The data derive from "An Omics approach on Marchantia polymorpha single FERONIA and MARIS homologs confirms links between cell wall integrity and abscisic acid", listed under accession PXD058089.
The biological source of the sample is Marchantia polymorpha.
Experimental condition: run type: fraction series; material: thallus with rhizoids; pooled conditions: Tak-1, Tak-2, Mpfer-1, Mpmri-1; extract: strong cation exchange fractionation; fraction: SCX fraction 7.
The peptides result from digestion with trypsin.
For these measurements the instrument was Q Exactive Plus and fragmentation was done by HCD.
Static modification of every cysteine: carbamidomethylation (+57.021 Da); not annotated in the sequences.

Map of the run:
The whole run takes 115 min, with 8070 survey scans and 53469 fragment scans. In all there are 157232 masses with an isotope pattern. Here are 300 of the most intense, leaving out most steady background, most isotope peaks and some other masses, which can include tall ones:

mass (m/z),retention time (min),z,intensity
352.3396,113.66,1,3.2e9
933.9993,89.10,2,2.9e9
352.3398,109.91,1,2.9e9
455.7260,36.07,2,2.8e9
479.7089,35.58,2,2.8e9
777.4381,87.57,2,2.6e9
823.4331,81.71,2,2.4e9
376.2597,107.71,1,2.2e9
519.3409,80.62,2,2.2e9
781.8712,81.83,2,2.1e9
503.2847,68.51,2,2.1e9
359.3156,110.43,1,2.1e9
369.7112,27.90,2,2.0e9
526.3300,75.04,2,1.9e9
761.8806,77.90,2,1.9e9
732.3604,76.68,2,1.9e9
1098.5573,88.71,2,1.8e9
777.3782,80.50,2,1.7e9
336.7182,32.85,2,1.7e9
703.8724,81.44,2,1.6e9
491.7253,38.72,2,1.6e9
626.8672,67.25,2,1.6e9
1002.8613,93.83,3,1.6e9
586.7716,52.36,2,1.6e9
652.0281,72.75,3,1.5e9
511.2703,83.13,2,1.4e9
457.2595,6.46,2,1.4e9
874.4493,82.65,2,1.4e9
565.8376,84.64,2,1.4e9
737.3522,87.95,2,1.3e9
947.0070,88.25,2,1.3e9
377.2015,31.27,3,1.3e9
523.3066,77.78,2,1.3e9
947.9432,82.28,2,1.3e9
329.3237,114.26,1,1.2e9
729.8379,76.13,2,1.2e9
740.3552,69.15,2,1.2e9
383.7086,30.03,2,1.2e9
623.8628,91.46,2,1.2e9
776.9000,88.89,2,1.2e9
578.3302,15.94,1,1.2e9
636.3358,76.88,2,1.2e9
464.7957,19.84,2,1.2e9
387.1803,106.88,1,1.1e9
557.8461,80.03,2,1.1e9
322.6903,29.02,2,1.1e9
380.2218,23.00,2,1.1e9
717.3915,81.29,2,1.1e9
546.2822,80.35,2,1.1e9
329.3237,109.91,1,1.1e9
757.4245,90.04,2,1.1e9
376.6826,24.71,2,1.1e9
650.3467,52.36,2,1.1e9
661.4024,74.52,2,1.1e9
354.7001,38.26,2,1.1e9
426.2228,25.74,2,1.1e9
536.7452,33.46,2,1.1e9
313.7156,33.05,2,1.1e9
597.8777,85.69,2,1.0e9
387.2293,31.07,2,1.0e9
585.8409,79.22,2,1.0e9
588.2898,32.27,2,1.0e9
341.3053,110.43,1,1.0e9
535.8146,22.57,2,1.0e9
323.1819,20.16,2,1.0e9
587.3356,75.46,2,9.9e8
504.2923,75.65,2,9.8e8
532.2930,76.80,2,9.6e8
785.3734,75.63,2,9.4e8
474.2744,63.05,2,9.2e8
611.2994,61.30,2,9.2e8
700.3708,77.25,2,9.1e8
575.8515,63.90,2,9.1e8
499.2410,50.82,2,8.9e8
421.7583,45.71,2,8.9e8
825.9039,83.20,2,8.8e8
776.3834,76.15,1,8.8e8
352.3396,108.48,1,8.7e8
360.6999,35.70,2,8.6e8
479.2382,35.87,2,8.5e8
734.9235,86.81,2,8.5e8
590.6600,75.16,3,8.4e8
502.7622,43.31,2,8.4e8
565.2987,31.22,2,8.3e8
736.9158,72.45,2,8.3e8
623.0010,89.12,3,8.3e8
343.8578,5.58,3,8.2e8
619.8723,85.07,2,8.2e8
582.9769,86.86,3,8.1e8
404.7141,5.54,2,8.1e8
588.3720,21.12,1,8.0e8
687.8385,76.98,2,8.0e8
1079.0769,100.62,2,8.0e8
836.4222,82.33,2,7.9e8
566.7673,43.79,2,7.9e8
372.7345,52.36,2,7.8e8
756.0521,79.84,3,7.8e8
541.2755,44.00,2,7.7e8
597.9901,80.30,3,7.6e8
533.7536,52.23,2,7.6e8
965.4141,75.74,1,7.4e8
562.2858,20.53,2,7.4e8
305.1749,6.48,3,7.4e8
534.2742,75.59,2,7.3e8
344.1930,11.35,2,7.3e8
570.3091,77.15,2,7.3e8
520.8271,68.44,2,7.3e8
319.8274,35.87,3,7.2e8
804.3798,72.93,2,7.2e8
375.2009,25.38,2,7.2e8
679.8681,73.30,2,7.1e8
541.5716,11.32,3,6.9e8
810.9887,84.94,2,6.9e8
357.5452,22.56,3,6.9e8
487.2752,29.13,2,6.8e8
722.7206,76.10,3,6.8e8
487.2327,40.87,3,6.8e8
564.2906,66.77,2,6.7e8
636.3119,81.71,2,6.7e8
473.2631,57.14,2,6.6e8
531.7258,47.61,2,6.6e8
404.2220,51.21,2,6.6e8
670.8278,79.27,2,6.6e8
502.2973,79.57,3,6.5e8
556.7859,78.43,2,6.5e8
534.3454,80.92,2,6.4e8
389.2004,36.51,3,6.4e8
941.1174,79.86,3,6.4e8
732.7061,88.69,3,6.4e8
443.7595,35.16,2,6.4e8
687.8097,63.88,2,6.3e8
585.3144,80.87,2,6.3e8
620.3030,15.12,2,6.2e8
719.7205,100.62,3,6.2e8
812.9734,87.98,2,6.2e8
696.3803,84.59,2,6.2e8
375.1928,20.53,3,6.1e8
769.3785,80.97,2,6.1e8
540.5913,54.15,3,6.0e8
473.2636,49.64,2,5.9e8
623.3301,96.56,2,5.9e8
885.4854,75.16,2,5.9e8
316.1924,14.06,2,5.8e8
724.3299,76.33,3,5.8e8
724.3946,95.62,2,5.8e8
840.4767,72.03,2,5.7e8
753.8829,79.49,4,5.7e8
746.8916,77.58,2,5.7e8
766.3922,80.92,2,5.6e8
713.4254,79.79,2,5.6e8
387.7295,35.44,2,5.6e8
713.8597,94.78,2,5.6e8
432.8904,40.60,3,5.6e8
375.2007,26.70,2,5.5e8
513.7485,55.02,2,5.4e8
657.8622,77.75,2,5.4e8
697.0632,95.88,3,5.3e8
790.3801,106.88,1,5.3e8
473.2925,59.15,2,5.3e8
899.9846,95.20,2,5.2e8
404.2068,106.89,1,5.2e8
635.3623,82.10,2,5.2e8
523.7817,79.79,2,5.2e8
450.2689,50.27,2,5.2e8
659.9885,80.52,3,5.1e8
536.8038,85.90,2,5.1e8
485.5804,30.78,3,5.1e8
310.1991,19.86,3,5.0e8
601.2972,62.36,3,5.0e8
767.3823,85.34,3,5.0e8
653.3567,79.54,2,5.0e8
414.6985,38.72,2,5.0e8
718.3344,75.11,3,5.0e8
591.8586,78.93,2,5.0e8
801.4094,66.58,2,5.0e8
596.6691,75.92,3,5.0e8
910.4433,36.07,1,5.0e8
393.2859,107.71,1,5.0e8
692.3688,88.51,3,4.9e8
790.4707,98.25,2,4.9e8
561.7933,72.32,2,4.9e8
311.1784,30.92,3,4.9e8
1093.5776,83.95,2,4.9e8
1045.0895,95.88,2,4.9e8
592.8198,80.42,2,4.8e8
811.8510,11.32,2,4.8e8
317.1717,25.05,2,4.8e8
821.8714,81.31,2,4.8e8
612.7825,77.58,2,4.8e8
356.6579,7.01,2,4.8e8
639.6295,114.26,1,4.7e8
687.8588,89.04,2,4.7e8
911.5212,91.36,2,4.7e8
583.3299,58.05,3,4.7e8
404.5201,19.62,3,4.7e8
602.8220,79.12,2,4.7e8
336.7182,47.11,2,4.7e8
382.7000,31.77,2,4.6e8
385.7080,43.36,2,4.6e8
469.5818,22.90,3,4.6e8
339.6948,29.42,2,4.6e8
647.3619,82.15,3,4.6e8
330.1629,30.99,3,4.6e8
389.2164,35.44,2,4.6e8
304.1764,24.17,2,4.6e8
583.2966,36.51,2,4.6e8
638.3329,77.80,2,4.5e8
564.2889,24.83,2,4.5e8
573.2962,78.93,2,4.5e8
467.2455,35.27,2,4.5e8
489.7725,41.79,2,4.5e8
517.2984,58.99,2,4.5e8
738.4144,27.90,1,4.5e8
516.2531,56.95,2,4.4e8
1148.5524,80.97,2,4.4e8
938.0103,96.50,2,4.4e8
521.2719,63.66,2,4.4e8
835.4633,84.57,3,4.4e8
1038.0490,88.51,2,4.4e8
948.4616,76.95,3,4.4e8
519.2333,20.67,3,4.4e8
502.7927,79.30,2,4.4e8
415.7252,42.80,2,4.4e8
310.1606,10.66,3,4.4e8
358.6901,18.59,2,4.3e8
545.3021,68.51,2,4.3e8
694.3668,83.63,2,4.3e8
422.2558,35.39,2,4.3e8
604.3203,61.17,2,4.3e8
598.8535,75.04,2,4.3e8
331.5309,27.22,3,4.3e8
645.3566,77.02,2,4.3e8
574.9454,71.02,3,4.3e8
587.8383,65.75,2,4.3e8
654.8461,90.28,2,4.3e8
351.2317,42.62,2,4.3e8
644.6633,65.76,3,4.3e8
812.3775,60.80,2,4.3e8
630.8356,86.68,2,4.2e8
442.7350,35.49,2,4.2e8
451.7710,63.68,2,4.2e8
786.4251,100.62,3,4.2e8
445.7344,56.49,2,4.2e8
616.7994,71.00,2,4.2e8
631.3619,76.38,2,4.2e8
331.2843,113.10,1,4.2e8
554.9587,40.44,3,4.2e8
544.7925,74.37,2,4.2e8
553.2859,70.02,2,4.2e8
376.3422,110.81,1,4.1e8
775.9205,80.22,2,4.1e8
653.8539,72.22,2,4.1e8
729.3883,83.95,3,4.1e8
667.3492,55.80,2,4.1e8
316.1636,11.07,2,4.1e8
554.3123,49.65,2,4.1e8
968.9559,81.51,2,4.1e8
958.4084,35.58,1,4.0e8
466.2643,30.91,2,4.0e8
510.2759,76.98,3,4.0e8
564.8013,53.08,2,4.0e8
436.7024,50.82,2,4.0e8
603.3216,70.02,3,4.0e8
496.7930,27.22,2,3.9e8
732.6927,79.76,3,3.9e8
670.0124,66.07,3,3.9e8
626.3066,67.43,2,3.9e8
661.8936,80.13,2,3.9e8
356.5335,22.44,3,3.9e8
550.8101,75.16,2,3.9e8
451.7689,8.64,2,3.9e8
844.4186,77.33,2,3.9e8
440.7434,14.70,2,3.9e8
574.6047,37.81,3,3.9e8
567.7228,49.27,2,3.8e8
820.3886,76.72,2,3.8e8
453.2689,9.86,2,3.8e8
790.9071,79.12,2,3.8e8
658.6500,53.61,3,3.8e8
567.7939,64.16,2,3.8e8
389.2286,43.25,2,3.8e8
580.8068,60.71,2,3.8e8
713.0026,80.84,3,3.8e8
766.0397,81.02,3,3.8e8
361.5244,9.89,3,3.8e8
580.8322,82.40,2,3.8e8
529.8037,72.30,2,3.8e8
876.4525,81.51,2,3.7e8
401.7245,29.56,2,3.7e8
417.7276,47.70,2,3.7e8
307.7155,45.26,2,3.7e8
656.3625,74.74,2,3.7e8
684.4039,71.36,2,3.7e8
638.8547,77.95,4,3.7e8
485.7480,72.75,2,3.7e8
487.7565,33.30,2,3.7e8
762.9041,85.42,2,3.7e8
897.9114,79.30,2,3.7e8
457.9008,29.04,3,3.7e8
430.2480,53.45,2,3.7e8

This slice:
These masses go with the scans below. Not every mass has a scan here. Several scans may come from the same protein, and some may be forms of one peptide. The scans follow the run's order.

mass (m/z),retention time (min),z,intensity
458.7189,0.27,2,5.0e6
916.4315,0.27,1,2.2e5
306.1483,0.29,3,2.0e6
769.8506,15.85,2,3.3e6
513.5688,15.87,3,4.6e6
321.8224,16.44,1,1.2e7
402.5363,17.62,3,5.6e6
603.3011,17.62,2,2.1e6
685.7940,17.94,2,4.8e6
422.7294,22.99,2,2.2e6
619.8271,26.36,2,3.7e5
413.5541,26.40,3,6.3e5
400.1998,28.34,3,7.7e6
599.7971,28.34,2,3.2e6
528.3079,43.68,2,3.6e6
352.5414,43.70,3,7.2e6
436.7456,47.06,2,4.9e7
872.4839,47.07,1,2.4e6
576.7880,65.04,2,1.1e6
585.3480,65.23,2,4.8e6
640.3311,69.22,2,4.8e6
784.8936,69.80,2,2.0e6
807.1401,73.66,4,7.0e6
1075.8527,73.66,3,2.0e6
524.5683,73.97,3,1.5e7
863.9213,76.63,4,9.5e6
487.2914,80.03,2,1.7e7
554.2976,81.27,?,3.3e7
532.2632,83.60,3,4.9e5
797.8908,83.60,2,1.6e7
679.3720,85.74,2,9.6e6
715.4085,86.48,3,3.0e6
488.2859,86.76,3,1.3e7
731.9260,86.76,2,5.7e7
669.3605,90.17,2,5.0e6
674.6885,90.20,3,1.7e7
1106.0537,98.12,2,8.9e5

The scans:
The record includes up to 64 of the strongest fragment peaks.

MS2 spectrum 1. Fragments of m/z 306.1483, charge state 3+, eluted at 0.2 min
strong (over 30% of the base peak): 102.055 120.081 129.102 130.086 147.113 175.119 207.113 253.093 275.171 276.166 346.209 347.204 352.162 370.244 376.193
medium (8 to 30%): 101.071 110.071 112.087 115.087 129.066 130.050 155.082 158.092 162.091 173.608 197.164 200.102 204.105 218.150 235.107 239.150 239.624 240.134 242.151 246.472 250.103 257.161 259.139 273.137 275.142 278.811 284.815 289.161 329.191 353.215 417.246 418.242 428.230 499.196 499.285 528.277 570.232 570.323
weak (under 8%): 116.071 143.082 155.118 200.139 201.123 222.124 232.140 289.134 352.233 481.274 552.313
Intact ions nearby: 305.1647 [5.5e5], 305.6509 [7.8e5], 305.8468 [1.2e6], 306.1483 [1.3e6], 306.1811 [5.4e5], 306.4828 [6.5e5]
Match: DHVM(ox)AATR (confident, 99%)
From: Eukaryotic translation initiation factor 3 subunit C (AXG93_1247s1120, A0A176WN22)
Peaks accounted for: y1 = 175.119, y2 = 276.166, y3 = 347.204, y4 = 418.242, b2 = 253.093, b3 = 352.162, b4 = 499.196, b4 2+ = 250.103, b5 = 570.232, y1-NH3 = 158.092, y2-NH3 = 259.139, y3-H2O = 329.191, precursor-CH4SO 3+ = 284.815, imm(H) = 110.071, imm(R-NH3) = 112.087
Likely co-fragmented peptide: KQLEAAGAK, 3+, precursor 305.85. Ions: y1 = 147.113, y2 = 218.150, b2 = 257.161, y3 = 275.171, y4 = 346.209, b3 = 370.244, y5 = 417.246, b4 = 499.285, b5 = 570.323

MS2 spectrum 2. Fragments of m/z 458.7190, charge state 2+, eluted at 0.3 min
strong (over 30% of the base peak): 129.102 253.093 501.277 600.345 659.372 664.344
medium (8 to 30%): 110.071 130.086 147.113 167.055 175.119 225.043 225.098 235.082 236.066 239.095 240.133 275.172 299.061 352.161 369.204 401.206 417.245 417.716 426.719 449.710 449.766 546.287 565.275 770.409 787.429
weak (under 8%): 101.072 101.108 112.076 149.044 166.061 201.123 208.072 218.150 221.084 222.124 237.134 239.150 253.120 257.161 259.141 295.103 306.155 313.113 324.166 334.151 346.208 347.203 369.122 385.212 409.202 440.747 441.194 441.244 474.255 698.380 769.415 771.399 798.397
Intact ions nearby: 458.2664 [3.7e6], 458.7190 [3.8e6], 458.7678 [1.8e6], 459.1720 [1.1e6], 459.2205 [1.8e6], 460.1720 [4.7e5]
Same neutral mass as scan 1, in a different charge state and at about the same time. Shared peaks include that scan's b2, b3, y1 and y3.
Match: DHVM(ox)AATR (confident, 99%)
From: Eukaryotic translation initiation factor 3 subunit C (AXG93_1247s1120, A0A176WN22)
Peaks accounted for: y1 = 175.119, y3 = 347.203, y5 = 565.275, y6 = 664.344, y7 2+ = 401.206, b2 = 253.093, b3 = 352.161, y2-NH3 = 259.141, y5-CH4SO = 501.277, y6-CH4SO = 600.345, y7-CH4SO 2+ = 369.204, b2-H2O = 235.082, b3-H2O = 334.151, a2 = 225.098, a3 = 324.166, precursor-CH4SO 2+ = 426.719, precursor-H2O 2+ = 449.710, imm(H) = 110.071
Likely co-fragmented peptide: KQLEAAGAK, 2+, precursor 458.27. Ions: y1 = 147.113, y2 = 218.150, b2 = 257.161, y3 = 275.172, y4 = 346.208, y5 = 417.245, y6 = 546.287, y7 = 659.372, b7 = 698.380, b8 = 769.415, y8 = 787.429

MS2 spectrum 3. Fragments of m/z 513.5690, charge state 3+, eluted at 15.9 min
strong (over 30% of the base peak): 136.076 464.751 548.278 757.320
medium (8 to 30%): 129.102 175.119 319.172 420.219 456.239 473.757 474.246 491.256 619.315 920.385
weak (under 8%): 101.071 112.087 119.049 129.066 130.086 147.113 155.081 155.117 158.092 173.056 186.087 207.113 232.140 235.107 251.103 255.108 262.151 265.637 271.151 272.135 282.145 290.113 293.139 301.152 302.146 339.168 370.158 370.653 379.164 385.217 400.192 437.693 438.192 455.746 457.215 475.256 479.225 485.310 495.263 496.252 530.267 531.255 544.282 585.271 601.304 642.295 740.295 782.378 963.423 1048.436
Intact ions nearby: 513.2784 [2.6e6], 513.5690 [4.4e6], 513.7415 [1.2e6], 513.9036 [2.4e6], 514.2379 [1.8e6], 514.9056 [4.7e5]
Match: RNEGQGDYAGATSGR (confident, 99%)
From: Eukaryotic translation initiation factor 3 subunit C (AXG93_1247s1120, A0A176WN22)
Peaks accounted for: y1 = 175.119, y2 = 232.140, y3 = 319.172, y4 = 420.219, y5 = 491.256, y6 = 548.278, y7 = 619.315, y8 = 782.378, b2 = 271.151, b3 = 400.192, b4 = 457.215, b5 = 585.271, b5 2+ = 293.139, b6 = 642.295, b7 = 757.320, b7 2+ = 379.164, b8 = 920.385, b10 = 1048.436, y1-NH3 = 158.092, y3-NH3 = 302.146, y6-H2O = 530.267, y6-NH3 = 531.255, y6-H2O 2+ = 265.637, y7-H2O = 601.304, y7-H2O 2+ = 301.152, b7-NH3 = 740.295, b7-H2O 2+ = 370.158, b7-NH3 2+ = 370.653, AG internal = 129.066, GD internal = 173.056, GQ internal = 186.087, YA-CO internal = 207.113, YA internal = 235.107, imm(Q) = 101.071, imm(R-NH3) = 112.087, imm(Y) = 136.076

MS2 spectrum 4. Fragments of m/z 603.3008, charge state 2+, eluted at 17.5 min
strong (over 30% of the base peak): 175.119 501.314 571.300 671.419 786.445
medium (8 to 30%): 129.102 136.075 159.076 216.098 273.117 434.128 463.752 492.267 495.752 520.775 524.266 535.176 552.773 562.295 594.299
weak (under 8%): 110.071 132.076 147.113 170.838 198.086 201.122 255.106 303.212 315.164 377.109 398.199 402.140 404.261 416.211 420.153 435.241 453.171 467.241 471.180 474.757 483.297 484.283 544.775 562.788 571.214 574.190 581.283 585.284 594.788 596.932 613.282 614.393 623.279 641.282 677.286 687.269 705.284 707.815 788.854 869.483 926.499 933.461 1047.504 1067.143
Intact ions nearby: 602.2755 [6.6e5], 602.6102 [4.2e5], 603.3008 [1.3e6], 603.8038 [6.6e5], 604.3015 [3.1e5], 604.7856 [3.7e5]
Match: TGGGM(ox)DGLPTKR (confident, 99%)
From: Eukaryotic translation initiation factor 3 subunit C (AXG93_1247s1120, A0A176WN22)
Peaks accounted for: y1 = 175.119, y2 = 303.212, y3 = 404.261, y4 = 501.314, y5 = 614.393, y6 = 671.419, y7 = 786.445, y8 = 933.461, y8 2+ = 467.241, y9 2+ = 495.752, y10 = 1047.504, y10 2+ = 524.266, y11 2+ = 552.773, b2 = 159.076, b3 = 216.098, b4 = 273.117, b5 = 420.153, b6 = 535.176, b8 = 705.284, y4-H2O = 483.297, y4-NH3 = 484.283, y8-CH4SO = 869.483, y8-CH4SO 2+ = 435.241, y9-CH4SO = 926.499, y9-CH4SO 2+ = 463.752, y10-CH4SO 2+ = 492.267, y11-CH4SO 2+ = 520.775, b3-H2O = 198.086, b4-H2O = 255.106, b5-H2O = 402.140, b6-CH4SO = 471.180, b7-H2O = 574.190, b8-CH4SO = 641.282, b8-H2O = 687.269, a8 = 677.286, precursor-CH4SO 2+ = 571.300, precursor-H2O 2+ = 594.299, precursor-NH3 2+ = 594.788, GGM(ox)D internal = 377.109

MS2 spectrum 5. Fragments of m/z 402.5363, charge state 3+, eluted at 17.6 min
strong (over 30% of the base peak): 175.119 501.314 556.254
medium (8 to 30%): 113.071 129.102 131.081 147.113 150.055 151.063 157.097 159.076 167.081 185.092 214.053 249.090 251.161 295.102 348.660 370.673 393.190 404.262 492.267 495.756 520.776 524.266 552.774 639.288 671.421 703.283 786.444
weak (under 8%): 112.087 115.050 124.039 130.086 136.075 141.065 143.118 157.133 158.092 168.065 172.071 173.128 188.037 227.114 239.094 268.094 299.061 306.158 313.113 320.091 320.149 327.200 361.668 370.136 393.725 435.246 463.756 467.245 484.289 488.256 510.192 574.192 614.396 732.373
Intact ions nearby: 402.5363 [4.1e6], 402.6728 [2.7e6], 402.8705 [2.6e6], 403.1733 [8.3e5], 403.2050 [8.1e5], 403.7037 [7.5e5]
Same neutral mass as scan 4, in a different charge state and at about the same time. Recurring here: scan 4's y4, y5, y6, y7, y8 2+, y9 2+, y10 2+ and y11 2+.
Match: TGGGM(ox)DGLPTKR (confident, 99%)
From: Eukaryotic translation initiation factor 3 subunit C (AXG93_1247s1120, A0A176WN22)
Peaks accounted for: y1 = 175.119, y3 = 404.262, y4 = 501.314, y4 2+ = 251.161, y5 = 614.396, y6 = 671.421, y7 = 786.444, y7 2+ = 393.725, y8 2+ = 467.245, y9 2+ = 495.756, y10 2+ = 524.266, y11 2+ = 552.774, b2 = 159.076, y1-NH3 = 158.092, y4-NH3 = 484.289, y8-CH4SO 2+ = 435.246, y9-CH4SO 2+ = 463.756, y10-CH4SO 2+ = 492.267, y11-CH4SO 2+ = 520.776, b2-H2O = 141.065, b7-H2O = 574.192, a2 = 131.081, GG internal = 115.050, GGG internal = 172.071, GM(ox)D internal = 320.091, PTK internal = 327.200, imm(R-NH3) = 112.087

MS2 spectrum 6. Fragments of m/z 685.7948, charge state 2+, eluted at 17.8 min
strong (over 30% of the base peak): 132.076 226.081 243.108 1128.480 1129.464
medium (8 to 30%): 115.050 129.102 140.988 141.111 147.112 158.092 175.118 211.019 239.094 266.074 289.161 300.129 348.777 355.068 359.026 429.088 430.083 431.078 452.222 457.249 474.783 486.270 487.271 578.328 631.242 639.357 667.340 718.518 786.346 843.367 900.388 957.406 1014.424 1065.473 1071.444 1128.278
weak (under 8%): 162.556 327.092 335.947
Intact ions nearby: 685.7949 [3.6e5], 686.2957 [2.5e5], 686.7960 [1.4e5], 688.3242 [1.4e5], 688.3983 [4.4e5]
Match: NQGGGGGGGNYYNR (confident, 99%)
From: Eukaryotic translation initiation factor 3 subunit C (AXG93_1247s1120, A0A176WN22)
Peaks accounted for: y1 = 175.118, y2 = 289.161, y3 = 452.222, y6 = 786.346, y7 = 843.367, y8 = 900.388, y9 = 957.406, y10 = 1014.424, y11 = 1071.444, y12 = 1128.480, b2 = 243.108, b3 = 300.129, y1-NH3 = 158.092, b2-NH3 = 226.081, GG internal = 115.050

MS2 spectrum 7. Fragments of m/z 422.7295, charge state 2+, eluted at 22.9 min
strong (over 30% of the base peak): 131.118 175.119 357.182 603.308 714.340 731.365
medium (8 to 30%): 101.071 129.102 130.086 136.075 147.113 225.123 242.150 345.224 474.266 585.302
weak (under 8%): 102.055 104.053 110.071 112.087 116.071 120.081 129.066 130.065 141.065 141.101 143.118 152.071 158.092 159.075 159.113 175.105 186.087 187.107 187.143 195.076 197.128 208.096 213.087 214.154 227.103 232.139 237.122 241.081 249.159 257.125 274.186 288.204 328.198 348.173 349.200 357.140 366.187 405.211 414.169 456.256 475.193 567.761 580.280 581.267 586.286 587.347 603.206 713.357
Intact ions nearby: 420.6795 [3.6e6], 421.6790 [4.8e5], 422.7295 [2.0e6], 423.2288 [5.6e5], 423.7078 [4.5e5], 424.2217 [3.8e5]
Match: IQEEGLR (leaning, 65%); alternatively LQEEGLR (doubtful, 35%)
The I/L forms fit the peaks equally well.
From: Eukaryotic translation initiation factor 3 subunit C (AXG93_1247s1120, A0A176WN22)
Fragments explained for the first candidate: y1 = 175.119, y2 = 288.204, y3 = 345.224, y4 = 474.266, y5 = 603.308, y6 = 731.365, y6 2+ = 366.187, b2 = 242.150, y1-NH3 = 158.092, y3-NH3 = 328.198, y4-H2O = 456.256, y5-H2O = 585.302, y5-NH3 = 586.286, y6-H2O = 713.357, y6-NH3 = 714.340, y6-H2O 2+ = 357.182, b2-NH3 = 225.123, a2 = 214.154, imm(Q) = 101.071, imm(E) = 102.055, imm(R-NH3) = 112.087

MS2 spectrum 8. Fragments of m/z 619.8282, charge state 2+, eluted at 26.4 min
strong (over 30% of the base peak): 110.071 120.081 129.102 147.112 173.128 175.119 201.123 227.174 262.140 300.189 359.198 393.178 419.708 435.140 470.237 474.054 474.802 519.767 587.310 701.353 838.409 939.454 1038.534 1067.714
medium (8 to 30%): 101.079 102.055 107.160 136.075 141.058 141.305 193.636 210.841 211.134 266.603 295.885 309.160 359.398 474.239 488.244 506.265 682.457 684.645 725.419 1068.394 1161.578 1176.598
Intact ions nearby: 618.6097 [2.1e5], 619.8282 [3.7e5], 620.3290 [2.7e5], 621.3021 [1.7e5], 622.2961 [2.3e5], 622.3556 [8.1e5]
Match: SIVTHNVEPSR (confident, 99%)
From: Eukaryotic translation initiation factor 3 subunit C (AXG93_1247s1120, A0A176WN22)
Peaks accounted for: y1 = 175.119, y3 = 359.198, y4 = 488.244, y5 = 587.310, y6 = 701.353, y7 = 838.409, y7 2+ = 419.708, y8 = 939.454, y8 2+ = 470.237, y9 = 1038.534, y9 2+ = 519.767, b2 = 201.123, b3 = 300.189, a2 = 173.128, imm(E) = 102.055, imm(H) = 110.071

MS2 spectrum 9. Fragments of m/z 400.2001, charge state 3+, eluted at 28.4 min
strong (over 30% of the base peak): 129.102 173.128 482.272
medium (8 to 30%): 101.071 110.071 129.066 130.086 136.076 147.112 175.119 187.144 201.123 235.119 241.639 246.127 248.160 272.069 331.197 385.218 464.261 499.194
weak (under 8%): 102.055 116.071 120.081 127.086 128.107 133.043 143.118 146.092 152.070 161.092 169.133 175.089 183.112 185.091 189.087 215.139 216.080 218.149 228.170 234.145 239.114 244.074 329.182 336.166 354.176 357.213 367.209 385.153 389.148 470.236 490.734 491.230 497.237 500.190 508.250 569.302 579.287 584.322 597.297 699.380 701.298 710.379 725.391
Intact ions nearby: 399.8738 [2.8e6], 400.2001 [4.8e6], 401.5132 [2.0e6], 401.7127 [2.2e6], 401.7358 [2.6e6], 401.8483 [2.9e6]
Match: SLQCIDPHTK (confident, 99%)
From: Eukaryotic translation initiation factor 3 subunit C (AXG93_1247s1120, A0A176WN22)
Peaks accounted for: y1 = 147.112, y2 = 248.160, y3 = 385.218, y4 = 482.272, y4 2+ = 241.639, y5 = 597.297, y6 = 710.379, b2 = 201.123, b3 = 329.182, y1-H2O = 129.102, y1-NH3 = 130.086, y2-NH3 2+ = 116.071, y3-H2O = 367.209, y4-H2O = 464.261, y5-H2O = 579.287, y8-H2O 2+ = 490.734, y8-NH3 2+ = 491.230, b2-H2O = 183.112, a2 = 173.128, PH internal = 235.119, HT internal = 239.114, PHT internal = 336.166, CID internal = 389.148, imm(Q) = 101.071, imm(H) = 110.071, imm(C(cam)) = 133.043

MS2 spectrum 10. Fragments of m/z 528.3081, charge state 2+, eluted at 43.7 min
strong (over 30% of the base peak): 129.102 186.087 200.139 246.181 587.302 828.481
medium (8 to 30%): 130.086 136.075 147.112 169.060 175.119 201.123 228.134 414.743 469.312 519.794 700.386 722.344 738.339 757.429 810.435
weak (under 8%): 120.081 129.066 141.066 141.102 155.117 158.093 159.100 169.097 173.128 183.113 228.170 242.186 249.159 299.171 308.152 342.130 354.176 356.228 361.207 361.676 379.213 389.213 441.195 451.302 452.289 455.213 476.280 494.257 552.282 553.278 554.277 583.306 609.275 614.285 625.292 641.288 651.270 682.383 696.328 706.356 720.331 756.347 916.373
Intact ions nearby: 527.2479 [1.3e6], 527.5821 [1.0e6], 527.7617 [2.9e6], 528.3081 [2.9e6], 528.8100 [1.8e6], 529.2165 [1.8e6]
Match: NIKLPEDVK (confident, 99%)
From: Eukaryotic translation initiation factor 3 subunit C (AXG93_1247s1120, A0A176WN22)
Peaks accounted for: y1 = 147.112, y2 = 246.181, y3 = 361.207, y5 = 587.302, y6 = 700.386, y7 = 828.481, y7 2+ = 414.743, b2 = 228.134, b3 = 356.228, b4 = 469.312, b7 = 810.435, y1-H2O = 129.102, y1-NH3 = 130.086, y2-H2O = 228.170, b4-H2O = 451.302, b4-NH3 = 452.289, a2 = 200.139, precursor-NH3 2+ = 519.794, IK internal = 242.186, PED internal = 342.130, PEDV internal = 441.195, LPED internal = 455.213

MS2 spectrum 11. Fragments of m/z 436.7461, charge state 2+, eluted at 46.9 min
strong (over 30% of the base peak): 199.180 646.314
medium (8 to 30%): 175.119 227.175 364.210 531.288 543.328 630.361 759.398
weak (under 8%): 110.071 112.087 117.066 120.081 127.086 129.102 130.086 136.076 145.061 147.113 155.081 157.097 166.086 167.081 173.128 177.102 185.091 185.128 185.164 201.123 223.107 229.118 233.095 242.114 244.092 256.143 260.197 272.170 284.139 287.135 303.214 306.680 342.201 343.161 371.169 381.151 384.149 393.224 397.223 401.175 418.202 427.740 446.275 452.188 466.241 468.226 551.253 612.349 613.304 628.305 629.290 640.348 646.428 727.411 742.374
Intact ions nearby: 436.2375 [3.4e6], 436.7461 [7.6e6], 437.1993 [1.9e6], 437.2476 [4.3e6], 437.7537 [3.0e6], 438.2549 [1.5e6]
Match: LLDINER (confident, 98%)
From: Eukaryotic translation initiation factor 3 subunit C (AXG93_1247s1120, A0A176WN22)
Peaks accounted for: y1 = 175.119, y3 = 418.202, y4 = 531.288, y5 = 646.314, y6 = 759.398, b2 = 227.175, b3 = 342.201, y2-NH3 = 287.135, y3-NH3 = 401.175, y5-H2O = 628.305, y5-NH3 = 629.290, y6-NH3 = 742.374, a2 = 199.180, precursor-H2O 2+ = 427.740, LD-CO internal = 201.123, LD internal = 229.118, NE internal = 244.092, DIN internal = 343.161, imm(R-NH3) = 112.087

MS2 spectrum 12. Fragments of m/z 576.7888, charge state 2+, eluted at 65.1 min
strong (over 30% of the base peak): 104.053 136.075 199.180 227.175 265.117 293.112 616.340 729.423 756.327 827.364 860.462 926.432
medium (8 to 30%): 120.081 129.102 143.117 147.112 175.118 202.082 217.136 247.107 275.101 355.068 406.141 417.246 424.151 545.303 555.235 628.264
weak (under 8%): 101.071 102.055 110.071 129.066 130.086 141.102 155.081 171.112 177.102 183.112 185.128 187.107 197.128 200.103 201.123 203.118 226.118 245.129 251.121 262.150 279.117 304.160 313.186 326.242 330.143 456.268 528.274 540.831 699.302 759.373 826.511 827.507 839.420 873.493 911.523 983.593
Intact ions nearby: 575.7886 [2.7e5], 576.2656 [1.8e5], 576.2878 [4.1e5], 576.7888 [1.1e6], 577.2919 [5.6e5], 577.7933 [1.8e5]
Match: EYMIAQIER (confident, 99%)
From: RNA helicase (AXG93_2121s1020, A0A176WBH0)
Peaks accounted for: y1 = 175.118, y2 = 304.160, y3 = 417.246, y4 = 545.303, y5 = 616.340, y6 = 729.423, y7 = 860.462, b2 = 293.112, b3 = 424.151, y4-NH3 = 528.274, b2-H2O = 275.101, b3-H2O = 406.141, a1 = 102.055, a2 = 265.117, IA internal = 185.128, AQ internal = 200.103, MI-CO internal = 217.136, MI internal = 245.129, IAQ internal = 313.186, imm(Q) = 101.071, imm(M) = 104.053, imm(Y) = 136.075

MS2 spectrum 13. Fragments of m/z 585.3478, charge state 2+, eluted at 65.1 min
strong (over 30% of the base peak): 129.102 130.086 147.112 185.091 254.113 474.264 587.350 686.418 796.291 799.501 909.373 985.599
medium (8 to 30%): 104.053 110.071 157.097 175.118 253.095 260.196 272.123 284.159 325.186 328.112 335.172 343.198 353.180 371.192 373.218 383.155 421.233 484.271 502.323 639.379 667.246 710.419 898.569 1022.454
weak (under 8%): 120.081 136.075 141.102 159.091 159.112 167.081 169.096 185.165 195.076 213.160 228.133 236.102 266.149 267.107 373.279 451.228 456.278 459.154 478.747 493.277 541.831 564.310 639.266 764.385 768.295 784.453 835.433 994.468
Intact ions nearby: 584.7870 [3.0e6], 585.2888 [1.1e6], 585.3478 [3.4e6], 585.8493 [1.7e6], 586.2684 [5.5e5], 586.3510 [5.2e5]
Match: SPSVIVLTPTR (confident, 99%)
From: RNA helicase (AXG93_2121s1020, A0A176WBH0)
Peaks accounted for: y1 = 175.118, y3 = 373.218, y4 = 474.264, y5 = 587.350, y6 = 686.418, y7 = 799.501, y8 = 898.569, y9 = 985.599, y10 2+ = 541.831, b2 = 185.091, b3 = 272.123, b4 = 371.192, b5 = 484.271, b2-H2O = 167.081, b3-H2O = 254.113, b4-H2O = 353.180, a2 = 157.097, a4 = 343.198, a5 = 456.278, VI-CO internal = 185.165, VI internal = 213.160, PSV-H2O internal = 266.149, PSV internal = 284.159

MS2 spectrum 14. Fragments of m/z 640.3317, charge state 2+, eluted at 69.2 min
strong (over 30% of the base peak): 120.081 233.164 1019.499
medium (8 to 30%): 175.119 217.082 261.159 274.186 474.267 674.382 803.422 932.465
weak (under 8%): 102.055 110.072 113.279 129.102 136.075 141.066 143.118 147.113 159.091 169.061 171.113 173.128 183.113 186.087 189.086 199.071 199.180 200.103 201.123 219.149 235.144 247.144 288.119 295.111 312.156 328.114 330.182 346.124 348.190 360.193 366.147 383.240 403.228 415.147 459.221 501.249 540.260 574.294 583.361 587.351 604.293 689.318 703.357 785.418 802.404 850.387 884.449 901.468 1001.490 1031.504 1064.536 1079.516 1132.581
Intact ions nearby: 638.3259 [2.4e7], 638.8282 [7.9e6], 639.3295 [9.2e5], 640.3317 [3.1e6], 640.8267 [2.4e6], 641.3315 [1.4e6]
Match: FLSEESIAEVR (confident, 99%)
From: RNA helicase (AXG93_2121s1020, A0A176WBH0)
Peaks accounted for: y1 = 175.119, y2 = 274.186, y3 = 403.228, y4 = 474.267, y5 = 587.351, y6 = 674.382, y7 = 803.422, y8 = 932.465, y9 = 1019.499, y10 = 1132.581, b2 = 261.159, b3 = 348.190, y7-H2O = 785.418, y9-H2O = 1001.490, y9-H2O 2+ = 501.249, b3-H2O = 330.182, b4-H2O = 459.221, a2 = 233.164, LS-CO internal = 173.128, LS-H2O internal = 183.113, SE-CO internal = 189.086, SE-H2O internal = 199.071, LS internal = 201.123, SE internal = 217.082, SEE-H2O internal = 328.114, SEE internal = 346.124, imm(E) = 102.055, imm(F) = 120.081
Likely co-fragmented peptide: LTYVLDGDNIR, 2+, precursor 639.84. Ions: y5 = 574.294, y6 = 689.318, y7 = 802.404, y8 = 901.468, y9 = 1064.536

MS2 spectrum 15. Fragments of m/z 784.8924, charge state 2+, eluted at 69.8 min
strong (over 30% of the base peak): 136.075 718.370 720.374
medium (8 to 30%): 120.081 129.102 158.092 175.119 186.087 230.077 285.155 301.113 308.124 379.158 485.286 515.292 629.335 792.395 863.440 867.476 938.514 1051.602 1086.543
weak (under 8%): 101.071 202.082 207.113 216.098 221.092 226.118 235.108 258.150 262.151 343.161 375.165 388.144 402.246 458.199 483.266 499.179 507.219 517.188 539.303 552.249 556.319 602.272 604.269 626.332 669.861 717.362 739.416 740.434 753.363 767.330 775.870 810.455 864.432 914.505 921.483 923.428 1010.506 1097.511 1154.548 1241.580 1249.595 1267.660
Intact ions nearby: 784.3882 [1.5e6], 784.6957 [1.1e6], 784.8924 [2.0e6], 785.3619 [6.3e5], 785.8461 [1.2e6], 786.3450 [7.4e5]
Match: NDASELAGALSHGVAR as its M+1 isotope (fairly confident, 90%)
From: RNA helicase (AXG93_2121s1020, A0A176WBH0)
Peaks accounted for: y1 = 175.119, y4 = 402.246, y5 = 539.303, y6 = 626.332, y7 = 739.416, y8 = 810.455, y9 = 867.476, y10 = 938.514, y11 = 1051.602, y13 = 1267.660, y14 2+ = 669.861, b2 = 230.077, b3 = 301.113, b4 = 388.144, b5 = 517.188, y1-NH3 = 158.092, y10-NH3 = 921.483, y15-H2O 2+ = 718.370, b5-H2O = 499.179, a2 = 202.082, precursor-NH3 2+ = 775.870

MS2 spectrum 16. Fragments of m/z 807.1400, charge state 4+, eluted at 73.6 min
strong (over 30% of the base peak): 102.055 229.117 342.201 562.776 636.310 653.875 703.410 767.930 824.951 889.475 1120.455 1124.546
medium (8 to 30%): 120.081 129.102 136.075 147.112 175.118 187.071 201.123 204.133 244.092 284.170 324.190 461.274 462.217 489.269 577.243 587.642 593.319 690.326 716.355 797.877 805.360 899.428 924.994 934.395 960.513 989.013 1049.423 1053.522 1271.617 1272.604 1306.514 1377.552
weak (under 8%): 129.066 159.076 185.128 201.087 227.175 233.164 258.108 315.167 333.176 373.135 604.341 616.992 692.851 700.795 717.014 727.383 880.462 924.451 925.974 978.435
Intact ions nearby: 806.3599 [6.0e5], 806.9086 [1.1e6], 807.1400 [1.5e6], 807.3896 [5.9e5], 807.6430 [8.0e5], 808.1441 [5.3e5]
Match: KLAEIQARPEAVVENEAAGEADEDLDEEGK (confident, 99%)
From: Eukaryotic translation initiation factor 3 subunit C (AXG93_1247s1120, A0A176WN22)
Peaks accounted for: y1 = 147.112, y2 = 204.133, y3 = 333.176, y4 = 462.217, y5 = 577.243, y6 = 690.326, y7 = 805.360, y8 = 934.395, y9 = 1049.423, y10 = 1120.455, y12 = 1306.514, y13 = 1377.552, b6 2+ = 342.201, b11 2+ = 604.341, b12 2+ = 653.875, b13 2+ = 703.410, b14 2+ = 767.930, b15 2+ = 824.951, b16 2+ = 889.475, b16 3+ = 593.319, b17 2+ = 924.994, b17 3+ = 616.992, b18 2+ = 960.513, b19 2+ = 989.013, y1-H2O = 129.102, y3-H2O = 315.167, b16-H2O 2+ = 880.462, AG internal = 129.066, GE-CO internal = 159.076, LA internal = 185.128, GE internal = 187.071, AE internal = 201.087, EN internal = 244.092, AGE internal = 258.108, ENE internal = 373.135, imm(E) = 102.055
Likely co-fragmented peptide: EVIFPQGDSWAVHK, 2+, precursor 806.91. Ions: b2 = 229.117, y2 = 284.170, b4 = 489.269, y6 = 727.383, y8 = 899.428, y10 = 1124.546, y11 = 1271.617

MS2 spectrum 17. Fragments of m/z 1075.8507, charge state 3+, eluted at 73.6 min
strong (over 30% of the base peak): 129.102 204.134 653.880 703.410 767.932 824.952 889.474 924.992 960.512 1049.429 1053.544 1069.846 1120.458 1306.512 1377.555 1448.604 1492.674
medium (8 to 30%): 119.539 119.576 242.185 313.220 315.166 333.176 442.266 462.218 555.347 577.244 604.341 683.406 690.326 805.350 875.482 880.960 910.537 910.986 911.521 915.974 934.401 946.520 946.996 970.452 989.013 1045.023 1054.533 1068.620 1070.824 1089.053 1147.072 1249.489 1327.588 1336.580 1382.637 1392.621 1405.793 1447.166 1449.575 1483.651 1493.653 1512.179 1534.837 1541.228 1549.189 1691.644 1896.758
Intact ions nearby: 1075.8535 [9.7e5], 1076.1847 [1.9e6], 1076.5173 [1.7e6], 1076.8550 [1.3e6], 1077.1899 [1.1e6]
The same neutral mass as scan 16, in a different charge state and at about the same time. Shared peaks include scan 16's y5, y6, y7, y8, y9, y10, y12 and y13.
Match: KLAEIQARPEAVVENEAAGEADEDLDEEGK (confident, 99%)
From: Eukaryotic translation initiation factor 3 subunit C (AXG93_1247s1120, A0A176WN22)
Peaks accounted for: y2 = 204.134, y3 = 333.176, y4 = 462.218, y5 = 577.244, y6 = 690.326, y7 = 805.350, y8 = 934.401, y9 = 1049.429, y10 = 1120.458, y11 = 1249.489, y12 = 1306.512, y13 = 1377.555, y14 = 1448.604, y26 2+ = 1392.621, y28 2+ = 1492.674, b2 = 242.185, b3 = 313.220, b4 = 442.266, b5 = 555.347, b6 = 683.406, b8 = 910.537, b11 2+ = 604.341, b12 2+ = 653.880, b13 = 1405.793, b13 2+ = 703.410, b14 = 1534.837, b14 2+ = 767.932, b15 2+ = 824.952, b16 2+ = 889.474, b17 2+ = 924.992, b18 2+ = 960.512, b19 2+ = 989.013, b20 2+ = 1053.544, b21 2+ = 1089.053, b27 2+ = 1447.166, y1-H2O = 129.102, y3-H2O = 315.166, y25-NH3 2+ = 1327.588, y28-H2O 2+ = 1483.651, b16-NH3 2+ = 880.960, b17-H2O 2+ = 915.974, b20-NH3 2+ = 1045.023, precursor-H2O 3+ = 1069.846

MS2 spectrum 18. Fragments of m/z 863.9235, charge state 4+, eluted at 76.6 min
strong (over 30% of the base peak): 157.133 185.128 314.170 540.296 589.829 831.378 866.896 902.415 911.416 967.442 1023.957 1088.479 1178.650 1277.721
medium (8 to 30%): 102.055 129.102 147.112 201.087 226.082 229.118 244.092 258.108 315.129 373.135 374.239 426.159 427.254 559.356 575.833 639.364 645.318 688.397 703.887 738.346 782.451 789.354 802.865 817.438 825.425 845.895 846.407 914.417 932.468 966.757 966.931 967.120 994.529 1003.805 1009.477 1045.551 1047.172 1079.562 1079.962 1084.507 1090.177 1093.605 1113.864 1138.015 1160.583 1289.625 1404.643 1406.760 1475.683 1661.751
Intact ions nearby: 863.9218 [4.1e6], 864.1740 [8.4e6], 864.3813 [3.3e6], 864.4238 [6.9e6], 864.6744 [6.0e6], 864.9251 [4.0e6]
Match: LAEIQARPEAVVENEAAGEADEDLDEEGKNIK (confident, 99%)
From: Eukaryotic translation initiation factor 3 subunit C (AXG93_1247s1120, A0A176WN22)
Peaks accounted for: y1 = 147.112, y3 = 374.239, y5 = 559.356, y6 = 688.397, y7 = 817.438, y8 = 932.468, y9 = 1045.551, y10 = 1160.583, y11 = 1289.625, y11 2+ = 645.318, y12 = 1404.643, y13 = 1475.683, y13 2+ = 738.346, y14 2+ = 802.865, y15 = 1661.751, y15 2+ = 831.378, y16 2+ = 866.896, y17 2+ = 902.415, y18 2+ = 966.931, y19 2+ = 1023.957, y20 2+ = 1088.479, y21 2+ = 1138.015, y28 3+ = 1009.477, y29 3+ = 1047.172, y30 3+ = 1090.177, y31 3+ = 1113.864, b2 = 185.128, b3 = 314.170, b4 = 427.254, b7 = 782.451, b10 2+ = 540.296, b11 = 1178.650, b11 2+ = 589.829, b12 = 1277.721, b12 2+ = 639.364, b13 = 1406.760, b13 2+ = 703.887, b15 2+ = 825.425, y1-H2O = 129.102, y20-NH3 2+ = 1079.962, a2 = 157.133, AE internal = 201.087, EN-H2O internal = 226.082, VE internal = 229.118, EN internal = 244.092, AGE internal = 258.108, NEA internal = 315.129, ENE internal = 373.135, imm(E) = 102.055

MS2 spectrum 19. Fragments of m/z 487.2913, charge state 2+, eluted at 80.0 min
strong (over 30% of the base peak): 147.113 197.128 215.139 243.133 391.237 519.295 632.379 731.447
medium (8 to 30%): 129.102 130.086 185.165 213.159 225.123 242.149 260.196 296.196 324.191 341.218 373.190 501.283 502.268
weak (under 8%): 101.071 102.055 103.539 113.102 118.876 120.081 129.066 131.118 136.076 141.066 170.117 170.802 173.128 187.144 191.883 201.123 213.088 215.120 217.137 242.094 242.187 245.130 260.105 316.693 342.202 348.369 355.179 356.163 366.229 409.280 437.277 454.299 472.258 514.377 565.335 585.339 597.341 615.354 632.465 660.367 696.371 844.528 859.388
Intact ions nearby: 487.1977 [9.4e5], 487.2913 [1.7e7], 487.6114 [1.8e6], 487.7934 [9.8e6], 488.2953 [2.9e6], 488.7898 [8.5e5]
Match: ELVLQMLK (confident, 99%)
From: Eukaryotic translation initiation factor 3 subunit C (AXG93_1247s1120, A0A176WN22)
Peaks accounted for: y1 = 147.113, y2 = 260.196, y3 = 391.237, y4 = 519.295, y5 = 632.379, y5 2+ = 316.693, y6 = 731.447, y6 2+ = 366.229, y7 = 844.528, b2 = 243.133, b3 = 342.202, y1-H2O = 129.102, y1-NH3 = 130.086, y2-H2O = 242.187, y4-H2O = 501.283, y4-NH3 = 502.268, y5-NH3 = 615.354, b2-H2O = 225.123, b3-H2O = 324.191, b4-H2O = 437.277, b5-H2O = 565.335, b6-H2O = 696.371, a1 = 102.055, a2 = 215.139, LV-CO internal = 185.165, LV internal = 213.159, ML-CO internal = 217.137, LQ internal = 242.149, ML internal = 245.130, QM internal = 260.105, VLQ internal = 341.218, LQM internal = 373.190, LVLQ internal = 454.299, VLQM internal = 472.258, imm(Q) = 101.071

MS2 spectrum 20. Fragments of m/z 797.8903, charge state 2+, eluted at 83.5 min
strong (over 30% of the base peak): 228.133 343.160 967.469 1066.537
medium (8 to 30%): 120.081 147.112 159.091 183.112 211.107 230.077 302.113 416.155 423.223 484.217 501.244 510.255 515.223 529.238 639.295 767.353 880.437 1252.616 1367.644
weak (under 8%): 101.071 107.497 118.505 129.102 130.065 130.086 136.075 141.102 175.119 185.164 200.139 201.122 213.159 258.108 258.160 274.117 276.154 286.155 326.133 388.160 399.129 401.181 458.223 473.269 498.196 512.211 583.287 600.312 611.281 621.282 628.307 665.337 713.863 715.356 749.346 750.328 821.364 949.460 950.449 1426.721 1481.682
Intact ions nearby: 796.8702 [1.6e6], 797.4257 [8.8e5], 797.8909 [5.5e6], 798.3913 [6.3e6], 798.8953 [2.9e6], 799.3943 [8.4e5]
Match: INDWVSLQESFEK (confident, 99%)
From: Eukaryotic translation initiation factor 3 subunit C (AXG93_1247s1120, A0A176WN22)
Peaks accounted for: y1 = 147.112, y2 = 276.154, y3 = 423.223, y4 = 510.255, y5 = 639.295, y6 = 767.353, y7 = 880.437, y8 = 967.469, y9 = 1066.537, y10 = 1252.616, y11 = 1367.644, y12 = 1481.682, b2 = 228.133, b3 = 343.160, b4 = 529.238, b5 = 628.307, y1-H2O = 129.102, y1-NH3 = 130.086, y5-H2O = 621.282, y6-H2O = 749.346, y6-NH3 = 750.328, y8-H2O = 949.460, y8-NH3 = 950.449, b2-NH3 = 211.107, b3-NH3 = 326.133, b4-NH3 = 512.211, b5-NH3 = 611.281, a2 = 200.139, a4 = 501.244, a5 = 600.312, SL-H2O internal = 183.112, SL internal = 201.122, ND internal = 230.077, QE internal = 258.108, WV-CO internal = 258.160, DW-CO internal = 274.117, WV internal = 286.155, DW internal = 302.113, DWV internal = 401.181, NDW internal = 416.155, SLQE internal = 458.223, NDWV internal = 515.223, imm(Q) = 101.071, imm(F) = 120.081, imm(W) = 159.091

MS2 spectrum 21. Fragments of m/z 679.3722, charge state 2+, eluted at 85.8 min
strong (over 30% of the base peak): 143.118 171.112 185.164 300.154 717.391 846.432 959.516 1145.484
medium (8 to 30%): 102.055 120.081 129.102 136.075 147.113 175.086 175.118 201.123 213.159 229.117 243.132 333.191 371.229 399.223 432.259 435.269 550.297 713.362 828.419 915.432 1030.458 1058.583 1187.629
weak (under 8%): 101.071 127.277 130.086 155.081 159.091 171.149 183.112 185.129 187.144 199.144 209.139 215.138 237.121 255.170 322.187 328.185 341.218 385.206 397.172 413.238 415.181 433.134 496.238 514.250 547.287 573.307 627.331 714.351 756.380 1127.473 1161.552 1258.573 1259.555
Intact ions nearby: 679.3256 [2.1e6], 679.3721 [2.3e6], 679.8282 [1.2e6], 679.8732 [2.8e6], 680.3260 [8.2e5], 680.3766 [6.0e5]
Match: AVEVIEGLDVWK (confident, 99%)
From: Eukaryotic translation initiation factor 3 subunit C (AXG93_1247s1120, A0A176WN22)
Peaks accounted for: y1 = 147.113, y2 = 333.191, y3 = 432.259, y4 = 547.287, y6 = 717.391, y7 = 846.432, y8 = 959.516, y9 = 1058.583, y10 = 1187.629, b2 = 171.112, b3 = 300.154, b4 = 399.223, y1-H2O = 129.102, y1-NH3 = 130.086, y7-H2O = 828.419, a2 = 143.118, a4 = 371.229, VI-CO internal = 185.164, VE-CO internal = 201.123, VI internal = 213.159, IE-CO internal = 215.138, VE internal = 229.117, IE internal = 243.132, VEV internal = 328.185, GLDV internal = 385.206, IEGL internal = 413.238, EGLD internal = 415.181, imm(E) = 102.055, imm(W) = 159.091

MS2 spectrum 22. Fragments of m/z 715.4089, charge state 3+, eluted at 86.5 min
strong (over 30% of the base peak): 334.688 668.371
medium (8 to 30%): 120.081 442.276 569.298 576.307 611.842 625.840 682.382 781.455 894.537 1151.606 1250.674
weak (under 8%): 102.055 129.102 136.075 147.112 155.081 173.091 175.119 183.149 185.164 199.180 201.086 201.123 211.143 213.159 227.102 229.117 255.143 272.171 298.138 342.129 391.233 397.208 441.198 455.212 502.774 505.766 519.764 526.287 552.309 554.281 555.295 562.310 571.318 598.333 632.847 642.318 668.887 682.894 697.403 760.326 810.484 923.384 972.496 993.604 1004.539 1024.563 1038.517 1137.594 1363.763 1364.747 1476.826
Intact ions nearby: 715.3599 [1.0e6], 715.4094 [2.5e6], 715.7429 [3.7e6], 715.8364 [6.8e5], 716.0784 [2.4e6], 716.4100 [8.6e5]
Match: LPEDVKGPPAFVIIPEAVPR (confident, 99%)
From: Eukaryotic translation initiation factor 3 subunit C (AXG93_1247s1120, A0A176WN22)
Peaks accounted for: y1 = 175.119, y2 = 272.171, y4 = 442.276, y5 = 571.318, y6 = 668.371, y6 2+ = 334.688, y7 = 781.455, y7 2+ = 391.233, y8 = 894.537, y9 = 993.604, b2 = 211.143, b4 = 455.212, b5 = 554.281, b6 = 682.382, b10 = 1004.539, b10 2+ = 502.774, b11 = 1151.606, b11 2+ = 576.307, b12 = 1250.674, b12 2+ = 625.840, b13 = 1363.763, y2-NH3 = 255.143, a2 = 183.149, a5 = 526.287, GP internal = 155.081, EA-CO internal = 173.091, VI-CO internal = 185.164, EA internal = 201.086, VI internal = 213.159, PE internal = 227.102, PEA internal = 298.138, PED internal = 342.129, PEAV internal = 397.208, PEDV internal = 441.198, imm(E) = 102.055, imm(F) = 120.081

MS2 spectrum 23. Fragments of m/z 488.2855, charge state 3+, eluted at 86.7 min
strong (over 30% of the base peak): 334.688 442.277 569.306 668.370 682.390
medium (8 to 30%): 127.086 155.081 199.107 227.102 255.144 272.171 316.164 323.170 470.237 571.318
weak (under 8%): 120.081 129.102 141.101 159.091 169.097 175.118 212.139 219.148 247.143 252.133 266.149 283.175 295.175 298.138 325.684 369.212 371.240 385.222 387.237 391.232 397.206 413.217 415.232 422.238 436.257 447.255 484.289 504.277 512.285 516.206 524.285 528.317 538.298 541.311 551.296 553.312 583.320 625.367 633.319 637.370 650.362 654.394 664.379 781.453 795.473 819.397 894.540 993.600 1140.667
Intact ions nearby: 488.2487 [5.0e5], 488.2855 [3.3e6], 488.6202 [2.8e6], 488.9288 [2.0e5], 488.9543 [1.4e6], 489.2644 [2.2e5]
Against scan 22, this peptide measures about 681.37 Da lighter. The peaks in common include scan 22's y4, y5, y6, y6 2+, y7, y7 2+, y8 and y9. Shifted by that mass: scan 22's b10 to 323.170 (b4 here), b11 to 470.237 (b5 here), b12 to 569.306 (b6 here), b13 to 682.390 (b7 here).
Match: GPPAFVIIPEAVPR (confident, 99%)
From: Eukaryotic translation initiation factor 3 subunit C (AXG93_1247s1120, A0A176WN22)
Peaks accounted for: y1 = 175.118, y2 = 272.171, y3 = 371.240, y4 = 442.277, y5 = 571.318, y6 = 668.370, y6 2+ = 334.688, y7 = 781.453, y7 2+ = 391.232, y8 = 894.540, y9 = 993.600, y10 = 1140.667, b2 = 155.081, b3 = 252.133, b4 = 323.170, b5 = 470.237, b6 = 569.306, b7 = 682.390, b8 = 795.473, y2-NH3 = 255.144, y5-H2O = 553.312, y6-H2O = 650.362, y6-H2O 2+ = 325.684, b6-H2O = 551.296, b7-H2O = 664.379, a2 = 127.086, a4 = 295.175, a6 = 541.311, a7 = 654.394, PA-CO internal = 141.101, PA internal = 169.097, PE-CO internal = 199.107, FV-CO internal = 219.148, PE internal = 227.102, FV internal = 247.143, PPA internal = 266.149, PEA internal = 298.138, PAF internal = 316.164, PEAV internal = 397.206, PPAF internal = 413.217, PAFV internal = 415.232, PPAFV internal = 512.285, PAFVI internal = 528.317, PPAFVI internal = 625.367, imm(F) = 120.081

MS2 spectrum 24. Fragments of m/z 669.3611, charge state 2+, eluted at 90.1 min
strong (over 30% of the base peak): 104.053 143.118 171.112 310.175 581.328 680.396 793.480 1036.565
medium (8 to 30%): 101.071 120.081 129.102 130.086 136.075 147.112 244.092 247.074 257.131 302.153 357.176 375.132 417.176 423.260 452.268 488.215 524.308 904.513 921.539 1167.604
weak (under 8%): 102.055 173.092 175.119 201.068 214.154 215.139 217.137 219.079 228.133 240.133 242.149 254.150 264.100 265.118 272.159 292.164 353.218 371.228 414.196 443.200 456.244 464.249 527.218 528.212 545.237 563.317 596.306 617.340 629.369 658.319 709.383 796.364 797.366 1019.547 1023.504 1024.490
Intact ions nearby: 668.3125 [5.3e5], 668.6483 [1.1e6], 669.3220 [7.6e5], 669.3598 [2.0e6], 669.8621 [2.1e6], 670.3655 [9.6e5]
Match: GLMDQLVGTIYK (confident, 99%)
From: Eukaryotic translation initiation factor 3 subunit C (AXG93_1247s1120, A0A176WN22)
Peaks accounted for: y1 = 147.112, y2 = 310.175, y3 = 423.260, y4 = 524.308, y5 = 581.328, y6 = 680.396, y7 = 793.480, y8 = 921.539, y9 = 1036.565, y10 = 1167.604, b2 = 171.112, b3 = 302.153, b4 = 417.176, b5 = 545.237, b6 = 658.319, y1-H2O = 129.102, y1-NH3 = 130.086, y2-H2O = 292.164, y5-H2O = 563.317, y8-NH3 = 904.513, y8-H2O 2+ = 452.268, y9-NH3 = 1019.547, b5-NH3 = 528.212, a2 = 143.118, QL-CO internal = 214.154, TI internal = 215.139, MD-CO internal = 219.079, QL internal = 242.149, DQ internal = 244.092, MD internal = 247.074, GTI-H2O internal = 254.150, GTI internal = 272.159, DQL internal = 357.176, LVGT internal = 371.228, MDQ internal = 375.132, DQLV internal = 456.244, LMDQ internal = 488.215, imm(Q) = 101.071, imm(M) = 104.053, imm(Y) = 136.075

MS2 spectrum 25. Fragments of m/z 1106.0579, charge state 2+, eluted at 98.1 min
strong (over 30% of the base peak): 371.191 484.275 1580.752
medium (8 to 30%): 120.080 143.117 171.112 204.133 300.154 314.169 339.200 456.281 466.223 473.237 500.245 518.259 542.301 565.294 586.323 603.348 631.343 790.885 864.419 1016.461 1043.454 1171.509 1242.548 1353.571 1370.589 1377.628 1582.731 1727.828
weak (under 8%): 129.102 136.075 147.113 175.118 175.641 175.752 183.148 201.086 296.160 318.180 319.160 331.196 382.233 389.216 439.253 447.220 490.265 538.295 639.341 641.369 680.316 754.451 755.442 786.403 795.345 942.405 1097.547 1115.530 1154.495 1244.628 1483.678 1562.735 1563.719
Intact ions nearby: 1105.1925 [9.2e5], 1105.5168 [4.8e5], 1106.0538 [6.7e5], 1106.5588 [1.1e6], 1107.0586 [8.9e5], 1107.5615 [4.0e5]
Match: GIEALFPIQAQTFDDVFDGK (confident, 99%)
From: RNA helicase (AXG93_2121s1020, A0A176WBH0)
Peaks accounted for: y1 = 147.113, y2 = 204.133, y3 = 319.160, y4 = 466.223, y5 = 565.294, y6 = 680.316, y7 = 795.345, y8 = 942.405, y9 = 1043.454, y10 = 1171.509, y11 = 1242.548, y12 = 1370.589, y13 = 1483.678, y14 = 1580.752, y14 2+ = 790.885, y15 = 1727.828, y15 2+ = 864.419, b2 = 171.112, b3 = 300.154, b4 = 371.191, b5 = 484.275, b6 = 631.343, y1-H2O = 129.102, y10-NH3 = 1154.495, y12-NH3 = 1353.571, y14-H2O = 1562.735, y14-NH3 = 1563.719, a2 = 143.117, a5 = 456.281, a6 = 603.348, precursor-NH3 2+ = 1097.547, EA internal = 201.086, IEA-H2O internal = 296.160, IEA internal = 314.169, PIQ internal = 339.200, PIQAQ internal = 538.295, PIQAQT internal = 639.341, imm(F) = 120.080

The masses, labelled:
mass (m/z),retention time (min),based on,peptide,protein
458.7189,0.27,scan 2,DHVM(ox)AATR,Eukaryotic translation initiation factor 3 subunit C (A0A176WN22)
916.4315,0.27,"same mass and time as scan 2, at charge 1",DHVM(ox)AATR,Eukaryotic translation initiation factor 3 subunit C (A0A176WN22)
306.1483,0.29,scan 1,DHVM(ox)AATR,Eukaryotic translation initiation factor 3 subunit C (A0A176WN22)
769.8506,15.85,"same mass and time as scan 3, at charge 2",RNEGQGDYAGATSGR,Eukaryotic translation initiation factor 3 subunit C (A0A176WN22)
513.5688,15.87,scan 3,RNEGQGDYAGATSGR,Eukaryotic translation initiation factor 3 subunit C (A0A176WN22)
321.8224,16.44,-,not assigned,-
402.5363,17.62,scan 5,TGGGM(ox)DGLPTKR,Eukaryotic translation initiation factor 3 subunit C (A0A176WN22)
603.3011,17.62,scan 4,TGGGM(ox)DGLPTKR,Eukaryotic translation initiation factor 3 subunit C (A0A176WN22)
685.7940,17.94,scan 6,NQGGGGGGGNYYNR,Eukaryotic translation initiation factor 3 subunit C (A0A176WN22)
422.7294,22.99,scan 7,IQEEGLR (I or L uncertain),Eukaryotic translation initiation factor 3 subunit C (A0A176WN22)
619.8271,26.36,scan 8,SIVTHNVEPSR,Eukaryotic translation initiation factor 3 subunit C (A0A176WN22)
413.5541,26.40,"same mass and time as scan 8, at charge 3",SIVTHNVEPSR,Eukaryotic translation initiation factor 3 subunit C (A0A176WN22)
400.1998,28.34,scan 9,SLQCIDPHTK,Eukaryotic translation initiation factor 3 subunit C (A0A176WN22)
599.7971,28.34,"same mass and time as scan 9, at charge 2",SLQCIDPHTK,Eukaryotic translation initiation factor 3 subunit C (A0A176WN22)
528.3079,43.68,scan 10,NIKLPEDVK,Eukaryotic translation initiation factor 3 subunit C (A0A176WN22)
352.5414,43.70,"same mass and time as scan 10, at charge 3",NIKLPEDVK,Eukaryotic translation initiation factor 3 subunit C (A0A176WN22)
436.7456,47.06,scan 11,LLDINER,Eukaryotic translation initiation factor 3 subunit C (A0A176WN22)
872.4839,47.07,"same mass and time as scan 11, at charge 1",LLDINER,Eukaryotic translation initiation factor 3 subunit C (A0A176WN22)
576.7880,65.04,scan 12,EYMIAQIER,RNA helicase (A0A176WBH0)
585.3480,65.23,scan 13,SPSVIVLTPTR,RNA helicase (A0A176WBH0)
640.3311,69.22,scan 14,FLSEESIAEVR,RNA helicase (A0A176WBH0)
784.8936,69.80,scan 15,NDASELAGALSHGVAR as its M+1 isotope,RNA helicase (A0A176WBH0)
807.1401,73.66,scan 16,KLAEIQARPEAVVENEAAGEADEDLDEEGK,Eukaryotic translation initiation factor 3 subunit C (A0A176WN22)
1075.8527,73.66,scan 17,KLAEIQARPEAVVENEAAGEADEDLDEEGK,Eukaryotic translation initiation factor 3 subunit C (A0A176WN22)
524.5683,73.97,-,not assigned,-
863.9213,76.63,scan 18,LAEIQARPEAVVENEAAGEADEDLDEEGKNIK,Eukaryotic translation initiation factor 3 subunit C (A0A176WN22)
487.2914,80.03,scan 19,ELVLQMLK,Eukaryotic translation initiation factor 3 subunit C (A0A176WN22)
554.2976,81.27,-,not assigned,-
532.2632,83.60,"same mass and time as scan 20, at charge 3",INDWVSLQESFEK,Eukaryotic translation initiation factor 3 subunit C (A0A176WN22)
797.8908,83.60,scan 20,INDWVSLQESFEK,Eukaryotic translation initiation factor 3 subunit C (A0A176WN22)
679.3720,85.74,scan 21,AVEVIEGLDVWK,Eukaryotic translation initiation factor 3 subunit C (A0A176WN22)
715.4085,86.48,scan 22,LPEDVKGPPAFVIIPEAVPR,Eukaryotic translation initiation factor 3 subunit C (A0A176WN22)
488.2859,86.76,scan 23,GPPAFVIIPEAVPR,Eukaryotic translation initiation factor 3 subunit C (A0A176WN22)
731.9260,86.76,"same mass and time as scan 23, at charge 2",GPPAFVIIPEAVPR,Eukaryotic translation initiation factor 3 subunit C (A0A176WN22)
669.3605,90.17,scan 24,GLMDQLVGTIYK,Eukaryotic translation initiation factor 3 subunit C (A0A176WN22)
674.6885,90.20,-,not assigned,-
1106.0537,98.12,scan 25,GIEALFPIQAQTFDDVFDGK,RNA helicase (A0A176WBH0)

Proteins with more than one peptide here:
- Scans 1, 2, 3, 4, 5, 6, 7, 8, 9, 10, 11, 16, 17, 18, 19, 20, 21, 22, 23 and 24: 17 peptides of Eukaryotic translation initiation factor 3 subunit C (AXG93_1247s1120, A0A176WN22). These scans cover residues 87-99, 382-391, 447-499, 509-520, 679-685, 697-704, 714-725, 731-738, 741-747, 799-809, 836-862 and 900-913 of its 981 residues.
- Scans 12, 13, 14, 15 and 25: 5 peptides of RNA helicase (AXG93_2121s1020, A0A176WBH0). These scans cover residues 125-144, 184-194, 371-386, 467-475 and 583-593 of its 679 residues.